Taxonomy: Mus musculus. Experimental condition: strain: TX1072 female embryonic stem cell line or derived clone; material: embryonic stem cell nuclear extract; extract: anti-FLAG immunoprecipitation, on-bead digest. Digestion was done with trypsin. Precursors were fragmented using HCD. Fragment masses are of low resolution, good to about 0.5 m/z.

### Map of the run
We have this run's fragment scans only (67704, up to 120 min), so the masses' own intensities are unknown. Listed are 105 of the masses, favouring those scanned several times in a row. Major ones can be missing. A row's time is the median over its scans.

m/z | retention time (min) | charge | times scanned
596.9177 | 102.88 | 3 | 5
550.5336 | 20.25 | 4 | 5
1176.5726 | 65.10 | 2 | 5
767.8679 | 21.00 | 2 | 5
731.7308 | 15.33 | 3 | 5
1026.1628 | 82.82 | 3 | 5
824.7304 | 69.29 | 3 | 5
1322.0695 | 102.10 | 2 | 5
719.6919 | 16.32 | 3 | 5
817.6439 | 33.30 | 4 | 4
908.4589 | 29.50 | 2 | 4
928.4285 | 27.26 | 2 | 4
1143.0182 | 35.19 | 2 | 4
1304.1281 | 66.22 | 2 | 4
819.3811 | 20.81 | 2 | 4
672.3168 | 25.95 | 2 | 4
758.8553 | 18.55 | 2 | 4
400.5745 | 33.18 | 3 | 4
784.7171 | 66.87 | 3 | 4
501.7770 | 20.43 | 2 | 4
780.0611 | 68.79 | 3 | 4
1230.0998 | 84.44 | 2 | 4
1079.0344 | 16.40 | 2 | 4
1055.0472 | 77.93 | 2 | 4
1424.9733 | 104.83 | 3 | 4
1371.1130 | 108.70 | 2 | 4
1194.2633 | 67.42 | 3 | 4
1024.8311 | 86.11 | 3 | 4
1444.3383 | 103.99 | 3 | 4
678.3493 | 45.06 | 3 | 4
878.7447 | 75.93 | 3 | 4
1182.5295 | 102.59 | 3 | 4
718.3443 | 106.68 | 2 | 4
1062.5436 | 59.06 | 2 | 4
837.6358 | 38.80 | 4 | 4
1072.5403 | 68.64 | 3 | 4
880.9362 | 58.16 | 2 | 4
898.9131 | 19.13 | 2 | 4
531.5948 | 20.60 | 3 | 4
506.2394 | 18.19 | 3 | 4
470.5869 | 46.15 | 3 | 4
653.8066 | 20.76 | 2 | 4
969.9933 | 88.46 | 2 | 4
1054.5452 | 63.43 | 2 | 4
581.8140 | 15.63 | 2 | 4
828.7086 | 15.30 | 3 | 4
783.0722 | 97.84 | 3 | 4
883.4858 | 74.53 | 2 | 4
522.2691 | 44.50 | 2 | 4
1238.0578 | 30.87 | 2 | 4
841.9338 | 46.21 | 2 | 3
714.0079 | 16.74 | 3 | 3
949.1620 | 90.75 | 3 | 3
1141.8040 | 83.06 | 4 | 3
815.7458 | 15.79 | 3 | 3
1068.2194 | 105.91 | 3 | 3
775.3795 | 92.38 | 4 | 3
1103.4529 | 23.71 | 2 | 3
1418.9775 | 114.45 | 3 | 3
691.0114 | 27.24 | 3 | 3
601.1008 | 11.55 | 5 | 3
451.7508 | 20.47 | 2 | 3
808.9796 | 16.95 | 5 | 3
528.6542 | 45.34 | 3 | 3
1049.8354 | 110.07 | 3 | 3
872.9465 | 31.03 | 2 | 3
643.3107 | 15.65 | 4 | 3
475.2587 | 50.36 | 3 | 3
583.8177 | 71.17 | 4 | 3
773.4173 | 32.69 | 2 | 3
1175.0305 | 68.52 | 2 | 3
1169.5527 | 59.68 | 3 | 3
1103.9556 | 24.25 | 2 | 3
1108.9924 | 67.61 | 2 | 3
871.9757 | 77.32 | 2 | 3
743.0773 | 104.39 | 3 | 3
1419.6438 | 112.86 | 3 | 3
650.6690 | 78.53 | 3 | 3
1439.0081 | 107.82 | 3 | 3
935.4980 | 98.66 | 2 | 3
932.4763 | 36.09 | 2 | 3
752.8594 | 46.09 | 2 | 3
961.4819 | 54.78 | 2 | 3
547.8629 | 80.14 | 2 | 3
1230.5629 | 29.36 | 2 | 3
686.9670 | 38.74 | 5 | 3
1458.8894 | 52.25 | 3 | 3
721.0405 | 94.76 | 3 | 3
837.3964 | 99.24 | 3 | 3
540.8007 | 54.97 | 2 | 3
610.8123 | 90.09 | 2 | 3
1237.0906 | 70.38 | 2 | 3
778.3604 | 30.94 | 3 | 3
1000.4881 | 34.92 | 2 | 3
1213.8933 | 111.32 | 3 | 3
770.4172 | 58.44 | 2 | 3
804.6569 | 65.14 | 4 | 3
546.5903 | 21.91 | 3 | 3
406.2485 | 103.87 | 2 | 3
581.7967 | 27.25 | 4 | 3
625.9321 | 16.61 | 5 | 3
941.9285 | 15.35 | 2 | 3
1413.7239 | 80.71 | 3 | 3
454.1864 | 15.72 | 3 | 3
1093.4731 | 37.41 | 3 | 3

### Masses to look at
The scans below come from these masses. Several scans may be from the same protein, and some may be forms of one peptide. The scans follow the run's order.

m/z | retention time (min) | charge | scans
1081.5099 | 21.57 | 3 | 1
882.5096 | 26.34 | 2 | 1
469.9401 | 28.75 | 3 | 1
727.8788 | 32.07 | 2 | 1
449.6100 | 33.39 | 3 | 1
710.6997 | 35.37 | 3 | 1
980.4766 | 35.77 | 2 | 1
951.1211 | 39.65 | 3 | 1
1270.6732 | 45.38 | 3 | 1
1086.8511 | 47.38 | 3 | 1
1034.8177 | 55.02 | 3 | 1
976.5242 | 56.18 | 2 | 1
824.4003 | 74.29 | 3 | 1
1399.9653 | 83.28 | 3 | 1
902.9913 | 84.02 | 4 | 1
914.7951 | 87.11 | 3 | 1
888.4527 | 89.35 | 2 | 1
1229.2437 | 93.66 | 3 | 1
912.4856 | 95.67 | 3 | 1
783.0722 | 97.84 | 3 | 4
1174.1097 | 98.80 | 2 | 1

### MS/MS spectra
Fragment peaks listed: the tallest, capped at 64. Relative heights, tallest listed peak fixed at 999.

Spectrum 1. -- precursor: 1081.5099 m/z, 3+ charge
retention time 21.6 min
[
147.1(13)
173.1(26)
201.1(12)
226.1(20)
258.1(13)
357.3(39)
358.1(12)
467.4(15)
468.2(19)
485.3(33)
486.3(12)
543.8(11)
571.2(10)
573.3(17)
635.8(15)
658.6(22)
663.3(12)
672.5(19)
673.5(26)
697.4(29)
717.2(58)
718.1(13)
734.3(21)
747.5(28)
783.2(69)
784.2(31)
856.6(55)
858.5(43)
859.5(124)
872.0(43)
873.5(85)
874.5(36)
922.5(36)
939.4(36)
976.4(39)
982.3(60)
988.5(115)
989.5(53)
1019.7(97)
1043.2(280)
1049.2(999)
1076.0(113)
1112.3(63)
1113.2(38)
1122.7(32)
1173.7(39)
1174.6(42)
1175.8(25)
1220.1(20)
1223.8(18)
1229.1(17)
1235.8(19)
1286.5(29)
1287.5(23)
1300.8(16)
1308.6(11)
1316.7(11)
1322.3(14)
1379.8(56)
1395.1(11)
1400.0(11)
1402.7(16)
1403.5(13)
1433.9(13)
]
Rank 1: none found

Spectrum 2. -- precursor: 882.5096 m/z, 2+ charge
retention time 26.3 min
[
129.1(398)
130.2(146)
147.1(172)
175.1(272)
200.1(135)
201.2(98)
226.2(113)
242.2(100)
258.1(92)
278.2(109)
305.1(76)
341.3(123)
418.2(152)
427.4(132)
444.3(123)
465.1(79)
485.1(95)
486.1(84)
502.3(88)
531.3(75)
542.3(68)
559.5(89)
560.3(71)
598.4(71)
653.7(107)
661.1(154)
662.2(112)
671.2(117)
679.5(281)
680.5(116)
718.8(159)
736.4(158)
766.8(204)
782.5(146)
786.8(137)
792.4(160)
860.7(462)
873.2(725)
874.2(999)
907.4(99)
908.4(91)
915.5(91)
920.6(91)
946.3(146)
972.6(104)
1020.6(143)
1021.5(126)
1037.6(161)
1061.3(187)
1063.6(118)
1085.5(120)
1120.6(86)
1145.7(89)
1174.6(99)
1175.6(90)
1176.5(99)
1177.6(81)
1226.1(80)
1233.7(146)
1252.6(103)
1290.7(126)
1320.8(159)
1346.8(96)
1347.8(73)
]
Rank 1: SSSRLPVPSAIPKPATR
How sure: high
Other possibilities: none close
From: Proline/serine-rich coiled-coil protein 1 (Psrc1, Q9D0P7)
Interpreted peaks:
873.2,prec-H2O++
175.1,y1 or b2
147.1,a2
1037.6,y10
1320.8,b13
418.2,b4
1233.7,y12
782.5,y7
1020.6,y10-NH3
444.3,y4
1174.6,b12-H2O
1346.8,y13
258.1,y2-H2O
1175.6,b12-H2O iso1
531.3,b5
1347.8,y13 iso1

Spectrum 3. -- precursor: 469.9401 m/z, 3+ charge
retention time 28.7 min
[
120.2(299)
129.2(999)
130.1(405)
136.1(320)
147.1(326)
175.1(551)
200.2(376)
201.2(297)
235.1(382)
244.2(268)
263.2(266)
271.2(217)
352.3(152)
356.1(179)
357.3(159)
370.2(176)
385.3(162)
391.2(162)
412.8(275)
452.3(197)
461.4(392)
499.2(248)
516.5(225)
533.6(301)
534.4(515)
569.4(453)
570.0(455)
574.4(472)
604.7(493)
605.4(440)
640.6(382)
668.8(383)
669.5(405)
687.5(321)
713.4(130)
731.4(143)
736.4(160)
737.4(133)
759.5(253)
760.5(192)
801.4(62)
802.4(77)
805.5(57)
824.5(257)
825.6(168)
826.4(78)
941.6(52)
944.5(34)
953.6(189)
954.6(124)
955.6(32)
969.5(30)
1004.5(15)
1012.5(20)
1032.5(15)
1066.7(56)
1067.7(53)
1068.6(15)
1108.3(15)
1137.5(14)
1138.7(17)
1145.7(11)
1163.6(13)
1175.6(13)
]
Rank 1: AGAAALEHLLASKR
How sure: very high
Other possibilities: none close
From: Centrosomal protein of 131 kDa (Cep131, Q62036)
Interpreted peaks:
129.2,b2
175.1,y1
604.7,y11++
574.4,y5
569.4,y10++
461.4,y4
668.8,y13++
640.6,y12++
200.2,b3
687.5,y6
136.1,b4++
533.6,y9++
412.8,y7++
824.5,y7
271.2,b4
953.6,y8
825.6,y7 iso1
352.3,b8-H2O++
954.6,y8 iso1
1066.7,y9

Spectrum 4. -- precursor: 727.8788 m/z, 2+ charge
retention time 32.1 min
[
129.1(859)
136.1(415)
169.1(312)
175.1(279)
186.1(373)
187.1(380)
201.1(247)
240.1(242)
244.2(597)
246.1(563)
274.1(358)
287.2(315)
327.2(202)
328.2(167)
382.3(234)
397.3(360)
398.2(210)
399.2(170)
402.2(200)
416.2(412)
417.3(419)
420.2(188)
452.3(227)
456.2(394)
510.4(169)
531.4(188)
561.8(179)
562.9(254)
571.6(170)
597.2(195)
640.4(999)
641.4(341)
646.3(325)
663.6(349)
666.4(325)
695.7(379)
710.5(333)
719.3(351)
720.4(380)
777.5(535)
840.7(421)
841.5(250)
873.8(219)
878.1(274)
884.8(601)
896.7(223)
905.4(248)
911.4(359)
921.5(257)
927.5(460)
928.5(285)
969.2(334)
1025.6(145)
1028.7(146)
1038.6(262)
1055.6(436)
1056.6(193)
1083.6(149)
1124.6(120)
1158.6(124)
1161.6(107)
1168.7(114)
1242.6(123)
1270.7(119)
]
Rank 1: GQTLQSSIPSPDPK
How sure: very high
Other possibilities: none close
From: Glutamine and serine-rich protein 1 (Qser1, A0A338P6K9)
Interpreted peaks:
640.4,y6
129.1,y1-H2O
244.2,y2
927.5,y9
1055.6,y10
456.2,y4
186.1,b2
641.4,y6 iso1
287.2,b3
169.1,b2-NH3
928.5,y9 iso1
1038.6,y10-NH3
382.3,b4-H2O
597.2,b6-H2O
1056.6,y10 iso1
510.4,b5-H2O
1168.7,y11

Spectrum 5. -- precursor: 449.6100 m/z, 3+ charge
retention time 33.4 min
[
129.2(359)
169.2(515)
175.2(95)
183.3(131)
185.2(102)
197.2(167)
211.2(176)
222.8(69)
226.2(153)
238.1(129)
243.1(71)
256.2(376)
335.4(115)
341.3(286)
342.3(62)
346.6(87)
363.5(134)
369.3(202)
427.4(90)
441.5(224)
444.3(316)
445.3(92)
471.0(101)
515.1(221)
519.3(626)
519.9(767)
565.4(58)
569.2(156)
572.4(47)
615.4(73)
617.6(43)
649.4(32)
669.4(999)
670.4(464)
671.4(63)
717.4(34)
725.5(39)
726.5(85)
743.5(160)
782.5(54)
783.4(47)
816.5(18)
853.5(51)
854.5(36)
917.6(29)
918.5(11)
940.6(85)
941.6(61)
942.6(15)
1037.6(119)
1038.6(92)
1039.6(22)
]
Relative to scan 2, this peptide measures about 417.20 Da lighter. Recurring here: that scan's y4, y7 and y10.
Rank 1: LPVPSAIPKPATR
How sure: very high
Other possibilities: none close
From: Proline/serine-rich coiled-coil protein 1 (Psrc1, Q9D0P7)
Interpreted peaks:
669.4,y6
519.3,y10++
670.4,y6 iso1
444.3,y4
211.2,b2
569.2,y11++
183.3,a2
1037.6,y10
335.4,y6++
471.0,y9++
175.2,y1
445.3,y4 iso1
1038.6,y10 iso1
427.4,y8++
346.6,y10+++
940.6,y9
222.8,y4++
941.6,y9 iso1
565.4,b6
782.5,y7
853.5,y8
572.4,y5
617.6,y12++

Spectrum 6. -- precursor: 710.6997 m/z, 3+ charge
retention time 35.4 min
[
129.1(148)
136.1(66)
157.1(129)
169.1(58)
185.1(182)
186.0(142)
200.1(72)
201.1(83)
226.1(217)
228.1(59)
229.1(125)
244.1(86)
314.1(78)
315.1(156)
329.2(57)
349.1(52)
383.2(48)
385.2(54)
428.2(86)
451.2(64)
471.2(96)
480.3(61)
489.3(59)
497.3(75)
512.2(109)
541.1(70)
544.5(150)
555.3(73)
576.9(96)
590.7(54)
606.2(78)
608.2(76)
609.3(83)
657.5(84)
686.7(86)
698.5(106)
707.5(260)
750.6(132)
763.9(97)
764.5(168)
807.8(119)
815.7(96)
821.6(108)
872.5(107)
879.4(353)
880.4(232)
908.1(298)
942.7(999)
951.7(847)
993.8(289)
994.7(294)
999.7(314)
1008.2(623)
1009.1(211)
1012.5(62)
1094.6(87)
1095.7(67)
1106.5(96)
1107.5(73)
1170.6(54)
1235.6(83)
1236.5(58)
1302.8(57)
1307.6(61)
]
Rank 1: ANESSPKPAGPPPERDIASLP
How sure: very high
Other possibilities: none close
From: Allograft inflammatory factor 1-like (Aif1l, Q9EQX4)
Interpreted peaks:
942.7,b19-H2O++
951.7,b19++
1008.2,b20++
908.1,b18++
315.1,b3
544.5,b16+++
229.1,y2
821.6,y16++
872.5,b17++
763.9,y15-H2O++
471.2,b5-H2O
815.7,b16++
1094.6,y10
606.2,y18+++
1095.7,y10 iso1
489.3,b5
169.1,b2-NH3
385.2,b4-NH3

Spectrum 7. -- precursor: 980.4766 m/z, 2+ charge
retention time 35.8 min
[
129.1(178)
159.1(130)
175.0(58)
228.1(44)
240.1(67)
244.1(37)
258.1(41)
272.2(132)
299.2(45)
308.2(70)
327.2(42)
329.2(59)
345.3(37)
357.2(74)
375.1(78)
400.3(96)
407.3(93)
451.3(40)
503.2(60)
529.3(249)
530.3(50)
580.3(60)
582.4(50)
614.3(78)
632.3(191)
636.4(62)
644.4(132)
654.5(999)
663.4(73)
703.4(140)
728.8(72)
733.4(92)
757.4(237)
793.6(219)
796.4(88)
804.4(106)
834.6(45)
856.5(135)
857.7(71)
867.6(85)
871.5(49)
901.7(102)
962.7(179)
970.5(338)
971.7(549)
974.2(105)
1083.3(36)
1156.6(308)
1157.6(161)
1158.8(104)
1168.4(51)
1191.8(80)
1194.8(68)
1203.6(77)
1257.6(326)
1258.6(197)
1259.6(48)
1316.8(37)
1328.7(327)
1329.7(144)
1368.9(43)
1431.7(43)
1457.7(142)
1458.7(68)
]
Rank 1: ASSEKEATWNVLDEQPR
How sure: very high
Other possibilities: none close
From: Centrosomal protein of 131 kDa (Cep131, Q62036)
Interpreted peaks:
971.7,prec-H2O++
970.5,y8
1328.7,y11
1257.6,y10
1156.6,y9
529.3,y4
757.4,y6
793.6,y13++
1258.6,y10 iso1
632.3,b6
1157.6,y9 iso1
1329.7,y11 iso1
1457.7,y12
703.4,b7
856.5,y7
272.2,y2
644.4,y5
804.4,b8
901.7,y15++
400.3,y3
614.3,b6-H2O
375.1,b4
1203.6,b11
357.2,b4-H2O
857.7,y7 iso1
1458.7,y12 iso1
503.2,b5
530.3,y4 iso1
228.1,b3-H2O
1431.7,b13
1316.8,b12

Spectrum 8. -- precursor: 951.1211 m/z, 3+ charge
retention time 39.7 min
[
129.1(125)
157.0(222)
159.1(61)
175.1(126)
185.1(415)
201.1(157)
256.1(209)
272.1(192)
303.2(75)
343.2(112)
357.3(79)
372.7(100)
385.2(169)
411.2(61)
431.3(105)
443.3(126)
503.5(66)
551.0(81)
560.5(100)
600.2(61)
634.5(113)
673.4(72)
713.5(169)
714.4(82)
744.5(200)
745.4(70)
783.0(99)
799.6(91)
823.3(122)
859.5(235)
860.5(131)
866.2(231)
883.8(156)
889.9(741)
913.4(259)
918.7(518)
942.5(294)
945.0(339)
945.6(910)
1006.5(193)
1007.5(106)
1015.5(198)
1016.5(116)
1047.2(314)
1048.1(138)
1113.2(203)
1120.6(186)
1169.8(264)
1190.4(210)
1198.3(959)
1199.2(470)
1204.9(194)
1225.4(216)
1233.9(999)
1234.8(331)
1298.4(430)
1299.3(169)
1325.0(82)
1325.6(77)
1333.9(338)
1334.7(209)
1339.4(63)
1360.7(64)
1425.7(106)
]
Rank 1: LAAEAGN(deam)MTRPPTDASFNFDANKQQR
How sure: low
Other possibilities: LAAEAGNMTRPPTDASFN(deam)FDANKQQR (very low); LAAEAGNMTRPPTDASFNFDANKQQR via the M+1 peak (very low)
From: Dystrobrevin beta (Dtnb, O70585), if the peptide is right
Interpreted peaks under the best match:
1233.9,y22++
1198.3,y21++
889.9,y24+++
918.7,y16++
1298.4,y23++
185.1,b2
945.0,prec-H2O+++
1333.9,y24++
1047.2,y18++
1169.8,y20++
859.5,y7
866.2,y23+++ or b17++
157.0,a2 or y1-H2O
256.1,b3
744.5,y6
1006.5,y8
1120.6,y9
713.5,y12++ or b14++
385.2,b4
860.5,y7 iso1
175.1,y1
823.3,y22+++
634.5,y10++
1007.5,y8 iso1
1425.7,y12
431.3,y3
372.7,y6++
799.6,y21+++
357.3,a4
303.2,y2
673.4,y5
745.4,y6 iso1
1360.7,y25-H2O++
1339.4,b25++
600.2,a7

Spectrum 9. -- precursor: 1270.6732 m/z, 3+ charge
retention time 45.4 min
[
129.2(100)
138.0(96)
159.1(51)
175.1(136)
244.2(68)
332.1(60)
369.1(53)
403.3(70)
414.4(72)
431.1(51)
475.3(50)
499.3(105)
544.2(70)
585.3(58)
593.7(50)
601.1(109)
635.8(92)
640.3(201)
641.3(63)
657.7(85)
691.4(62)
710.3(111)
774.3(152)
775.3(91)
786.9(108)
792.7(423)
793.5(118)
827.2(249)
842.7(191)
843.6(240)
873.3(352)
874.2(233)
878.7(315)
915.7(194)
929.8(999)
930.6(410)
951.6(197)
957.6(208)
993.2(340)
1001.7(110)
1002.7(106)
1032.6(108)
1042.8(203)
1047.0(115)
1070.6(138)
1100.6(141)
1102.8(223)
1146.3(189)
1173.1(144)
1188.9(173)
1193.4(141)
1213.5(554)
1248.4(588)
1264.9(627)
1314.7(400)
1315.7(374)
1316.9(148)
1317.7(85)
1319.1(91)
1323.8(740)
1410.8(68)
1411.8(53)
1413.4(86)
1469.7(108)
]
Rank 1: none found

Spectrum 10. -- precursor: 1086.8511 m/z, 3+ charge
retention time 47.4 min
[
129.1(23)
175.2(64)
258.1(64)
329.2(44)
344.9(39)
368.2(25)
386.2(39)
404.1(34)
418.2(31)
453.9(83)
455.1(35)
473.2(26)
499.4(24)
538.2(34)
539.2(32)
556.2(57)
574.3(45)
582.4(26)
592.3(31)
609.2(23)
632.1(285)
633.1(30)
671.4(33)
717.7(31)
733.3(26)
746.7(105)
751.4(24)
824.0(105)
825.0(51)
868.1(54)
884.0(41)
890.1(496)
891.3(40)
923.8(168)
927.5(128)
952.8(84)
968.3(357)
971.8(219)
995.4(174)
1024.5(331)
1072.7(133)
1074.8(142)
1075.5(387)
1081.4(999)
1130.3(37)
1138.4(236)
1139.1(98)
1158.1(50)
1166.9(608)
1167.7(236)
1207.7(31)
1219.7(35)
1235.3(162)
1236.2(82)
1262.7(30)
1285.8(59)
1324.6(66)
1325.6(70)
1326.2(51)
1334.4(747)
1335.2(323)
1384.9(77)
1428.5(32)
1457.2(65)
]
Rank 1: STSAGSTPTHGPQDSLSGVGGDVQEAFAQGTRR
How sure: very high
Other possibilities: none close
From: Dystrobrevin beta (Dtnb, O70585)
Interpreted peaks:
1334.4,y26++
1166.9,y23++
890.1,y26+++
968.3,y19++
1024.5,y31+++
632.1,y11++
1138.4,y22++
971.8,y29+++
995.4,y30+++
923.8,y27+++
1235.3,y24++
927.5,b10
746.7,y14++
824.0,y24+++
952.8,y28+++
453.9,y8++
1384.9,y27++
1324.6,b14
175.2,y1
258.1,b3-H2O
1285.8,y25++
868.1,y17++
574.3,b7-H2O
329.2,b4-H2O
386.2,b5-H2O
404.1,b5
1428.5,y28++
592.3,b7
1262.7,y11
582.4,y10++
473.2,b6-H2O

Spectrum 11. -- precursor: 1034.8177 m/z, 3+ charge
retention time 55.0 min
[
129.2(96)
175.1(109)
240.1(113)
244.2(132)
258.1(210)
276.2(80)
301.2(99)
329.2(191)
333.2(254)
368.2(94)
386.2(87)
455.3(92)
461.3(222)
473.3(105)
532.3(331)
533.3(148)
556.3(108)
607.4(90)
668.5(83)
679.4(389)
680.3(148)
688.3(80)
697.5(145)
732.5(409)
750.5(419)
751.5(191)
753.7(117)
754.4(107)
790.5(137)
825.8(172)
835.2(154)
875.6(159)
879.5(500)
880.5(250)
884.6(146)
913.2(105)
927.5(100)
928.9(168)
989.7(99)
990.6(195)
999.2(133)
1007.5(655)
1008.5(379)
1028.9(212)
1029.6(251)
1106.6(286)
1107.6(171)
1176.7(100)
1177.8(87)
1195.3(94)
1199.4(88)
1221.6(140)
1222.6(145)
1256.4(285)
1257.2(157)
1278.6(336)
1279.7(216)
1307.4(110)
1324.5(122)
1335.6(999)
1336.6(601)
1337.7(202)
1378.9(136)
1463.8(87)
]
Against scan 10, the neutral mass is about 156.10 Da lighter. Recurring here: scan 10's b10, b14 and y1. Moved by the same mass, divided by the ion's charge: scan 10's y11 to 1106.6 (y10 here), y14++ to 668.5 (y13++ here), y26++ to 1256.4 (y25++ here).
Rank 1: STSAGSTPTHGPQDSLSGVGGDVQEAFAQGTR
How sure: very high
Other possibilities: none close
From: Dystrobrevin beta (Dtnb, O70585)
Interpreted peaks:
1335.6,y13
1007.5,y9
1336.6,y13 iso1
879.5,y8
750.5,y7
679.4,y6
1008.5,y9 iso1
1278.6,y12
532.3,y5
1106.6,y10
1256.4,y25++
333.2,y3
880.5,y8 iso1
461.3,y4
1279.7,y12 iso1
1028.9,prec-H2O+++
258.1,b3-H2O or y2-H2O
329.2,b4-H2O
751.5,y7 iso1
1107.6,y10 iso1
875.6,b19-H2O++
835.2,b18++
533.3,y5 iso1
680.3,y6 iso1
884.6,b19++
1221.6,y11
1378.9,y28++
999.2,b22++
1324.5,b14
175.1,y1
913.2,b20++
927.5,b10
386.2,b5-H2O
668.5,y13++
276.2,y2 or b3

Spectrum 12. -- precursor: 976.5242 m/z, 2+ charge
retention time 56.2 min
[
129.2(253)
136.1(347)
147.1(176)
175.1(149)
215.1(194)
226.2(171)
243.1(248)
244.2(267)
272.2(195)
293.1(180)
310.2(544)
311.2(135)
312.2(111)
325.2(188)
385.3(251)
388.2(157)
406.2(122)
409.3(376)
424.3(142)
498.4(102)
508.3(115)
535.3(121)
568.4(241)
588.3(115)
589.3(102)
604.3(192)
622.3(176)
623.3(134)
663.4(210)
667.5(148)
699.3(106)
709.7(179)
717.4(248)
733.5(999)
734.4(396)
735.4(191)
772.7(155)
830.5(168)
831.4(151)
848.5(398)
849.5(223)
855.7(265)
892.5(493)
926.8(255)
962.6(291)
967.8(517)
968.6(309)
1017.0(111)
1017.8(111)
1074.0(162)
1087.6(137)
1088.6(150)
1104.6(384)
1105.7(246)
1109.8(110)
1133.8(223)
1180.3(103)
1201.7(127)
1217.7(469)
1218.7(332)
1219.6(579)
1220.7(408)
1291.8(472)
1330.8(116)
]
Rank 1: ELYESILQKDPQVVYK
How sure: very high
Other possibilities: none close
From: Phosphatidate cytidylyltransferase, mitochondrial (Tamm41, Q3TUH1)
Interpreted peaks:
733.5,y6
1219.6,b10
310.2,y2
967.8,prec-H2O++
1217.7,y10
1220.7,b10 iso1
848.5,y7
734.4,y6 iso1
1104.6,y9
409.3,y3
136.1,Imm-Y
1218.7,y10 iso1
855.7,y14++
129.2,y1-H2O
243.1,b2
717.4,b6-H2O
1105.7,y9 iso1
849.5,y7 iso1
215.1,a2
604.3,b5-H2O
735.4,b6
293.1,y2-NH3
709.7,y12++
147.1,y1
622.3,b5
830.5,b7-H2O or y7-H2O
388.2,b3-H2O
1087.6,b9-NH3 or y9-NH3
1201.7,b10-H2O
406.2,b3
535.3,b4
1330.8,y11
508.3,y4

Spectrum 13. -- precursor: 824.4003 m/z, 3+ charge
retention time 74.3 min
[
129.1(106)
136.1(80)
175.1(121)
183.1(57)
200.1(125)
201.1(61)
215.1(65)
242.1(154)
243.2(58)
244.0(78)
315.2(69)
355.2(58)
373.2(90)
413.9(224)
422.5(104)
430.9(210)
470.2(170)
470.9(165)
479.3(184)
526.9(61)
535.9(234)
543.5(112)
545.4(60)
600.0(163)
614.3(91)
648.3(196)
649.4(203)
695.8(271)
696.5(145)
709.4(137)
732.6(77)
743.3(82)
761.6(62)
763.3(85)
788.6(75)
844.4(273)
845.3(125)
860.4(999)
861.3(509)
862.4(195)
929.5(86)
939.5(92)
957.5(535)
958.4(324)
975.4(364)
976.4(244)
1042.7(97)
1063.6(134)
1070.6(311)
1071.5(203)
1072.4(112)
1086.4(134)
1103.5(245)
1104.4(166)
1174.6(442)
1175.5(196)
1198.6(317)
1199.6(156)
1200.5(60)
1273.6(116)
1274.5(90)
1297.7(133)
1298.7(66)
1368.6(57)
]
Rank 1: NRDVEETLLQVAQDPDCGDVVR
How sure: very high
Other possibilities: none close
From: Phosphatidate cytidylyltransferase, mitochondrial (Tamm41, Q3TUH1)
Interpreted peaks:
860.4,y8
957.5,b8
861.3,y8 iso1
1174.6,y11
975.4,y9
958.4,b8 iso1
1198.6,b10
1070.6,b9
844.4,b7
1103.5,y10
976.4,y9 iso1
535.9,b9++
430.9,y8++
1071.5,b9 iso1
649.4,b11++
648.3,y6
1175.5,y11 iso1
479.3,b8++
470.2,y4-H2O or b8-H2O++
1104.4,y10 iso1
600.0,b10++
1199.6,b10 iso1
1086.4,y10-NH3
1297.7,b11
845.3,b7 iso1
175.1,y1
1273.6,y12
939.5,b8-H2O
614.3,b5
373.2,y3
1274.5,y12 iso1
929.5,y17++ or a8
763.3,y7
743.3,b6
136.1,b2++
1298.7,b11 iso1
545.4,y5
355.2,y3-H2O
1368.6,b12

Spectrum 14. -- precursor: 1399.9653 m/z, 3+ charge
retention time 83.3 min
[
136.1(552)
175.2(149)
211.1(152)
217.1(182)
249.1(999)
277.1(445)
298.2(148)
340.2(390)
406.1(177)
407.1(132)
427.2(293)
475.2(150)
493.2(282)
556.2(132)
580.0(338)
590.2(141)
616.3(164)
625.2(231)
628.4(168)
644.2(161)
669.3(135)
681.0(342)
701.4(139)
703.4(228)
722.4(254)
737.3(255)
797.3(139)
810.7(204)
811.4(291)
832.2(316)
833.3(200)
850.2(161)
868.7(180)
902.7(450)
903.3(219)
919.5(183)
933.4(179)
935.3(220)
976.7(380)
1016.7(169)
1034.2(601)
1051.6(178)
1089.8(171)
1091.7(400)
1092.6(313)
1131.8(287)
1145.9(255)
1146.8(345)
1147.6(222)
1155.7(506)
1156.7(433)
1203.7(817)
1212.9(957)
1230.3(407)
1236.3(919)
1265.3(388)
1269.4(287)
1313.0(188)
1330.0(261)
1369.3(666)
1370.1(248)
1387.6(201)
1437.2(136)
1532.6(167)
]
Rank 1: YIESPLESESPNDSLILEDDSEDFISDNREENQNVR
How sure: very high
Other possibilities: none close
From: M-phase phosphoprotein 8 (Mphosph8, Q3TYA6)
Interpreted peaks:
249.1,a2
1212.9,y20++
1236.3,y32+++
1203.7,y31+++ or y20-H2O++
1369.3,y23++
1034.2,y17++
136.1,Imm-Y
1155.7,y19++
277.1,b2
1091.7,y18++
1265.3,y33+++
976.7,y16++
681.0,y11++
580.0,y9++
832.2,b7
1269.4,y21++
493.2,b4
737.3,y12++
703.4,b6
833.3,b7 iso1
919.5,b8
868.7,y14++
406.1,b3
1532.6,y26++
475.2,b4-H2O
175.2,y1
590.2,b5

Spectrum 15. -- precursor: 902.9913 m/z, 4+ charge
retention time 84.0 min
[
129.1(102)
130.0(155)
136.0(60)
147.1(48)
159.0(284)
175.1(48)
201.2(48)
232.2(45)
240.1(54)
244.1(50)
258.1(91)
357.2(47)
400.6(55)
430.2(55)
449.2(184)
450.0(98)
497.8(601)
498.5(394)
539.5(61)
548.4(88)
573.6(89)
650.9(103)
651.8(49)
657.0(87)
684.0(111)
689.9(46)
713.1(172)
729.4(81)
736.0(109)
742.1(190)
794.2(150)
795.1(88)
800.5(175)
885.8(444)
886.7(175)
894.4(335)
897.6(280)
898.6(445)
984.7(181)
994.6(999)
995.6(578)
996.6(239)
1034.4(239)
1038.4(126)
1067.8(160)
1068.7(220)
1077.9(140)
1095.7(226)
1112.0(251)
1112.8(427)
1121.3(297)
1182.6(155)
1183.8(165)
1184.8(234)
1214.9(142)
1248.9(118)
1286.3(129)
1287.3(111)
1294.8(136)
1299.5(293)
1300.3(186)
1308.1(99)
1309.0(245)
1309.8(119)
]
Rank 1: RETFVLKDSPVRDLLPTVSSWSTPPPSSLAGLR
How sure: high
Other possibilities: none close
From: Proline/serine-rich coiled-coil protein 1 (Psrc1, Q9D0P7)
Interpreted peaks:
994.6,y10
497.8,y10++
995.6,y10 iso1
898.6,prec-H2O++++
885.8,b15++
1121.3,b20++
1299.5,b23-H2O++
159.0,Imm-W
897.6,y9
1034.4,b18++
1095.7,y11
1068.7,b19-H2O++
449.2,y9++
984.7,b17++
800.5,y8
1182.6,y12
1077.9,b19++
1248.9,b22-H2O++
129.1,a1
1308.1,b23++
258.1,a2
548.4,y11++
657.0,b17+++
729.4,b6-NH3
175.1,y1
689.9,b18+++

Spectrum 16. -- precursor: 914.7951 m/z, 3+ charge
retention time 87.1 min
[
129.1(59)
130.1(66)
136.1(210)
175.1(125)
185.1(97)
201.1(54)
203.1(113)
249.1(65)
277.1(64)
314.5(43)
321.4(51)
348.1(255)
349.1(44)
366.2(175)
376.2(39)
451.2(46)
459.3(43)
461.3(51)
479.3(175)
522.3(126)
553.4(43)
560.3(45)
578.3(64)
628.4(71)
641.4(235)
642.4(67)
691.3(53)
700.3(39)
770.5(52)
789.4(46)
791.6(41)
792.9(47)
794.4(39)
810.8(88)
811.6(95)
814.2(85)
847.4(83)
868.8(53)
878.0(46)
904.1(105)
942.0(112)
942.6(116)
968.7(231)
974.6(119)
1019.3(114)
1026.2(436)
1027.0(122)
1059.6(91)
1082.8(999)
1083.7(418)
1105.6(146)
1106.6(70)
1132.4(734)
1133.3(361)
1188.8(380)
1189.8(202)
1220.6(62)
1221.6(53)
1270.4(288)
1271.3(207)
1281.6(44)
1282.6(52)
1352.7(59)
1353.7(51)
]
Rank 1: not identified

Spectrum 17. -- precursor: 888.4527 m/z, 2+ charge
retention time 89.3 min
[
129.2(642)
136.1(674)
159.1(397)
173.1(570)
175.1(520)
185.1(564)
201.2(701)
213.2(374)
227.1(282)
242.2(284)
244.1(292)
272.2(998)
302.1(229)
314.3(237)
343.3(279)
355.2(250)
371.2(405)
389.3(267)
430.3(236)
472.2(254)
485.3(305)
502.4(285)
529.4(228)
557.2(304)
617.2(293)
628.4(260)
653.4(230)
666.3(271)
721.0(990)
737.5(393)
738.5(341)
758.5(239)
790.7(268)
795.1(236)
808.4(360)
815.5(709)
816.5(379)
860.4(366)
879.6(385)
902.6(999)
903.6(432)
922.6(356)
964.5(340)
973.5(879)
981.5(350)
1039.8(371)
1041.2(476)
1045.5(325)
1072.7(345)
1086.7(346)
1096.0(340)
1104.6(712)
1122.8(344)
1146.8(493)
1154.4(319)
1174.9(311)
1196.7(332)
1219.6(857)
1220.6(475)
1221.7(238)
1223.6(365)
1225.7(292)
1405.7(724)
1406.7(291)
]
Rank 1: SIAVWDMASPTDITLR
How sure: very high
Other possibilities: none close
From: F-box/WD repeat-containing protein 1A (Btrc, Q3ULA2)
Interpreted peaks:
902.6,y8
272.2,b3
973.5,y9
1219.6,y11
1405.7,y12
1104.6,y10
815.5,y7
201.2,b2
173.1,a2
175.1,y1
1220.6,y11 iso1
903.6,y8 iso1
371.2,b4
159.1,Imm-W
879.6,prec-H2O++
816.5,y7 iso1
557.2,b5
617.2,y5
244.1,a3
1406.7,y12 iso1
502.4,y4
343.3,a4
389.3,y3
529.4,a5

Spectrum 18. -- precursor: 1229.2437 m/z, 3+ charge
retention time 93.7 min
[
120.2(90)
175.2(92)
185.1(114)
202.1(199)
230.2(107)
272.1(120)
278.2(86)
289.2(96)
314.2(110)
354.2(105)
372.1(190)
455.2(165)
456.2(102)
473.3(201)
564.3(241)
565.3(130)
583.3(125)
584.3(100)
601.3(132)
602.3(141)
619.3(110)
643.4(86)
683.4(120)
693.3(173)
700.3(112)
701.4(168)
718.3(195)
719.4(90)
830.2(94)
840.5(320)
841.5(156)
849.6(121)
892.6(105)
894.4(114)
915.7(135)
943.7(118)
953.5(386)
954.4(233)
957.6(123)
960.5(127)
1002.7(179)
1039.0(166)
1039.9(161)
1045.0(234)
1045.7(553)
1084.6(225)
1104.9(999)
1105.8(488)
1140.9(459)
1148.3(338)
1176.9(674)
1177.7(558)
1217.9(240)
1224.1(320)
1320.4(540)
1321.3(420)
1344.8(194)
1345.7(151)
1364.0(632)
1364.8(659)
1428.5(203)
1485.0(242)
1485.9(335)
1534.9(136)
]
Rank 1: SNSTTQVNQSWTGSPRPAEPTDFLMLFEGSTSGR
How sure: very high
Other possibilities: none close
From: Centrosomal protein of 131 kDa (Cep131, Q62036)
Interpreted peaks:
1104.9,y20++
1176.9,y22++
1364.0,y25++
1320.4,y24++
953.5,y9
1148.3,y21++
840.5,y8
1485.0,y27++
564.3,y6
954.4,y9 iso1
1084.6,y10
473.3,b5-H2O
202.1,b2
718.3,b7
1344.8,y12
372.1,b4-H2O
693.3,y7
701.4,b7-NH3
841.5,y8 iso1
1345.7,y12 iso1
602.3,b6-NH3
601.3,b6-H2O
960.5,b9
272.1,b3-NH3
185.1,b2-NH3
700.3,b7-H2O
619.3,b6
289.2,b3
175.2,y1
719.4,b7 iso1
120.2,Imm-F

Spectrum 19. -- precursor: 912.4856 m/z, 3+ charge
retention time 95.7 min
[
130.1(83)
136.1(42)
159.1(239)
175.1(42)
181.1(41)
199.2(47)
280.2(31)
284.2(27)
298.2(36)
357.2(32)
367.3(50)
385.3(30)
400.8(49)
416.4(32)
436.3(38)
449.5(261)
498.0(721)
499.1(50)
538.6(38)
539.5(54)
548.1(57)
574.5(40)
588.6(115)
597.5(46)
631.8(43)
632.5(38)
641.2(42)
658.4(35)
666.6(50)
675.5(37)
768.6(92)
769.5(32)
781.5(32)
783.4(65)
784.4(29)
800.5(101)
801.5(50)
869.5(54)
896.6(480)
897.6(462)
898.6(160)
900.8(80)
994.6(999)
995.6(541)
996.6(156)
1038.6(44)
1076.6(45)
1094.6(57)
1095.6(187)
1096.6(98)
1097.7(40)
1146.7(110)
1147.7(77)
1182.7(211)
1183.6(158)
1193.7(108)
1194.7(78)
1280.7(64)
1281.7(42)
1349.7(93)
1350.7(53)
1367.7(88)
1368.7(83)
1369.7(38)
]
Relative to scan 15, this peptide measures about 873.50 Da lighter. Recurring here: that scan's y8, y9, y9++, y10, y10++, y11 and y12. Shifted by that mass, divided by the ion's charge: scan 15's b18++ to 597.5 (b11++ here).
Rank 1: DSPVRDLLPTVSSWSTPPPSSLAGLR
How sure: very high
Other possibilities: none close
From: Proline/serine-rich coiled-coil protein 1 (Psrc1, Q9D0P7)
Interpreted peaks:
994.6,y10
498.0,y10++
995.6,y10 iso1
896.6,b8
897.6,y9
449.5,y9++
159.1,Imm-W
1182.7,y12
1095.6,y11
898.6,y9 iso1
1183.6,y12 iso1
1193.7,b11
800.5,y8
1096.6,y11 iso1
1349.7,b13-H2O
768.6,b14-H2O++
1367.7,b13
1194.7,b11 iso1
783.4,b7
1280.7,b12
1094.6,b10
1350.7,b13-H2O iso1
801.5,y8 iso1
400.8,y8++
597.5,b11++
1076.6,b10-H2O
1281.7,b12 iso1
675.5,b13-H2O++
416.4,y4
784.4,b7 iso1

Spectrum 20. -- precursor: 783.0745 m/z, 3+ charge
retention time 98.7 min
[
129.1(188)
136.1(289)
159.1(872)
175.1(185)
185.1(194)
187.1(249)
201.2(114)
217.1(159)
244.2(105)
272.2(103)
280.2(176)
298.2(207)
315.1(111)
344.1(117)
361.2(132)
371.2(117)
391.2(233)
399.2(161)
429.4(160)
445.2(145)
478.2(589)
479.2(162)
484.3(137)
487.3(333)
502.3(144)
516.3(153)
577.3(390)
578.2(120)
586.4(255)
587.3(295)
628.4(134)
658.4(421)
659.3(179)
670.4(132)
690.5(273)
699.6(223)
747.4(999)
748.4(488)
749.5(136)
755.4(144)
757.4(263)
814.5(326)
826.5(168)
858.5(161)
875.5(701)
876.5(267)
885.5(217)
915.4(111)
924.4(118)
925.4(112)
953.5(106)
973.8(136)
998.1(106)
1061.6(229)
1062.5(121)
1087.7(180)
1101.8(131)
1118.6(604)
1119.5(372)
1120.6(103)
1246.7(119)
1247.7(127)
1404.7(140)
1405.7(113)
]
Rank 1: SVPSIFAAAVGTQGWQGLVSSER
How sure: very high
Other possibilities: none close
From: Angiomotin-like protein 2 (Amotl2, Q8K371)
Interpreted peaks:
747.4,y7
159.1,Imm-W
875.5,y8
1118.6,y10
478.2,y4
748.4,y7 iso1
577.3,y5
1119.5,y10 iso1
814.5,y16-H2O++
690.5,y6
876.5,y8 iso1
187.1,b2
391.2,y3
1061.6,y9
175.1,y1
826.5,b9-H2O
479.2,y4 iso1
858.5,y8-NH3
755.4,b8-H2O
1404.7,y13
484.3,b5
1062.5,y9 iso1
578.2,y5 iso1
1246.7,y11
371.2,b4
1405.7,y13 iso1

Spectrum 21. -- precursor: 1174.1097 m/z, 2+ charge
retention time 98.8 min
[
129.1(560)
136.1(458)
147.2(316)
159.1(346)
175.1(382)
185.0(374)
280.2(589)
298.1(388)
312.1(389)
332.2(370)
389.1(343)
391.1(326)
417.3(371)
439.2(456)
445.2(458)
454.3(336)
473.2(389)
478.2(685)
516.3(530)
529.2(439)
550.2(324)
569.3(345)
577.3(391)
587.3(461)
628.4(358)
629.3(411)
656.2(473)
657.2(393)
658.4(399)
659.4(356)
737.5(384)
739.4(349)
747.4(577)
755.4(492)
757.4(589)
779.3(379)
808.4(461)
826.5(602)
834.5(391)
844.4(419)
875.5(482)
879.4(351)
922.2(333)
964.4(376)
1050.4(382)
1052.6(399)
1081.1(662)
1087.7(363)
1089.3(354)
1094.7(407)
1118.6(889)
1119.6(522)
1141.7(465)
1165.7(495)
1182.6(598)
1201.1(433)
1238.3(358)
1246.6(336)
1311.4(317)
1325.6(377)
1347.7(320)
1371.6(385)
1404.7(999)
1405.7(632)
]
The same neutral mass as scan 20, at another charge and at about the same time. Shared peaks include that scan's y3, y4, y5, y7, y8, y10, y11 and y13.
Rank 1: SVPSIFAAAVGTQGWQGLVSSER
How sure: very high
Other possibilities: none close
From: Angiomotin-like protein 2 (Amotl2, Q8K371)
Interpreted peaks:
1404.7,y13
1118.6,y10
478.2,y4
1081.1,y21++
1405.7,y13 iso1
826.5,b9-H2O
747.4,y7
1119.6,y10 iso1
755.4,b8-H2O
875.5,y8
844.4,b9
577.3,y5
175.1,y1
1246.6,y11
391.1,y3
1347.7,y12

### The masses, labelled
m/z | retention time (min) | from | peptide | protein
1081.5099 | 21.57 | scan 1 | unlabelled | -
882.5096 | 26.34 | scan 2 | SSSRLPVPSAIPKPATR | Psrc1
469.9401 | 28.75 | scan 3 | AGAAALEHLLASKR | Cep131
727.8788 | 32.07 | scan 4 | GQTLQSSIPSPDPK | Qser1
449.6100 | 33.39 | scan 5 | LPVPSAIPKPATR | Psrc1
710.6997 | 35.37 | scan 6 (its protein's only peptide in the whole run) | ANESSPKPAGPPPERDIASLP | Aif1l (rests on one peptide)
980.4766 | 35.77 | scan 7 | ASSEKEATWNVLDEQPR | Cep131
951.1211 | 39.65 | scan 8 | LAAEAGN(deam)MTRPPTDASFNFDANKQQR (only a guess) | Dtnb, if the peptide is right
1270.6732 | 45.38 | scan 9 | unlabelled | -
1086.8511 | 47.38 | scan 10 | STSAGSTPTHGPQDSLSGVGGDVQEAFAQGTRR | Dtnb
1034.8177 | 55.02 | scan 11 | STSAGSTPTHGPQDSLSGVGGDVQEAFAQGTR | Dtnb
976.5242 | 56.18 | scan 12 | ELYESILQKDPQVVYK | Tamm41
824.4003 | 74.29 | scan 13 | NRDVEETLLQVAQDPDCGDVVR | Tamm41
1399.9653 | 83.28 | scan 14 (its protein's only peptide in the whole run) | YIESPLESESPNDSLILEDDSEDFISDNREENQNVR | Mphosph8 (rests on one peptide)
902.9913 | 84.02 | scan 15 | RETFVLKDSPVRDLLPTVSSWSTPPPSSLAGLR | Psrc1
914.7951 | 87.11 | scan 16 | unlabelled | -
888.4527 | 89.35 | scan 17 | SIAVWDMASPTDITLR | Btrc
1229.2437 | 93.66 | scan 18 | SNSTTQVNQSWTGSPRPAEPTDFLMLFEGSTSGR | Cep131
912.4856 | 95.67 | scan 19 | DSPVRDLLPTVSSWSTPPPSSLAGLR | Psrc1
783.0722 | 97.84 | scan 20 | SVPSIFAAAVGTQGWQGLVSSER | Amotl2
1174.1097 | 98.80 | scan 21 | SVPSIFAAAVGTQGWQGLVSSER | Amotl2

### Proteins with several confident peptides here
- Scans 2, 5, 15 and 19: 4 peptides of Proline/serine-rich coiled-coil protein 1 (Psrc1, Q9D0P7). These scans cover residues 116-148 and 240-256 of its 329 residues.
- Scans 3, 7 and 18: 3 peptides of Centrosomal protein of 131 kDa (Cep131, Q62036). These scans cover residues 76-109, 118-134 and 282-295 of its 1060 residues.
- Scans 10 and 11: 2 peptides of Dystrobrevin beta (Dtnb, O70585). These scans cover residues 543-575 of its 659 residues. Scan 8 may belong here too.
- Scans 12 and 13: 2 peptides of Phosphatidate cytidylyltransferase, mitochondrial (Tamm41, Q3TUH1). These scans cover residues 214-229 and 269-290 of its 337 residues.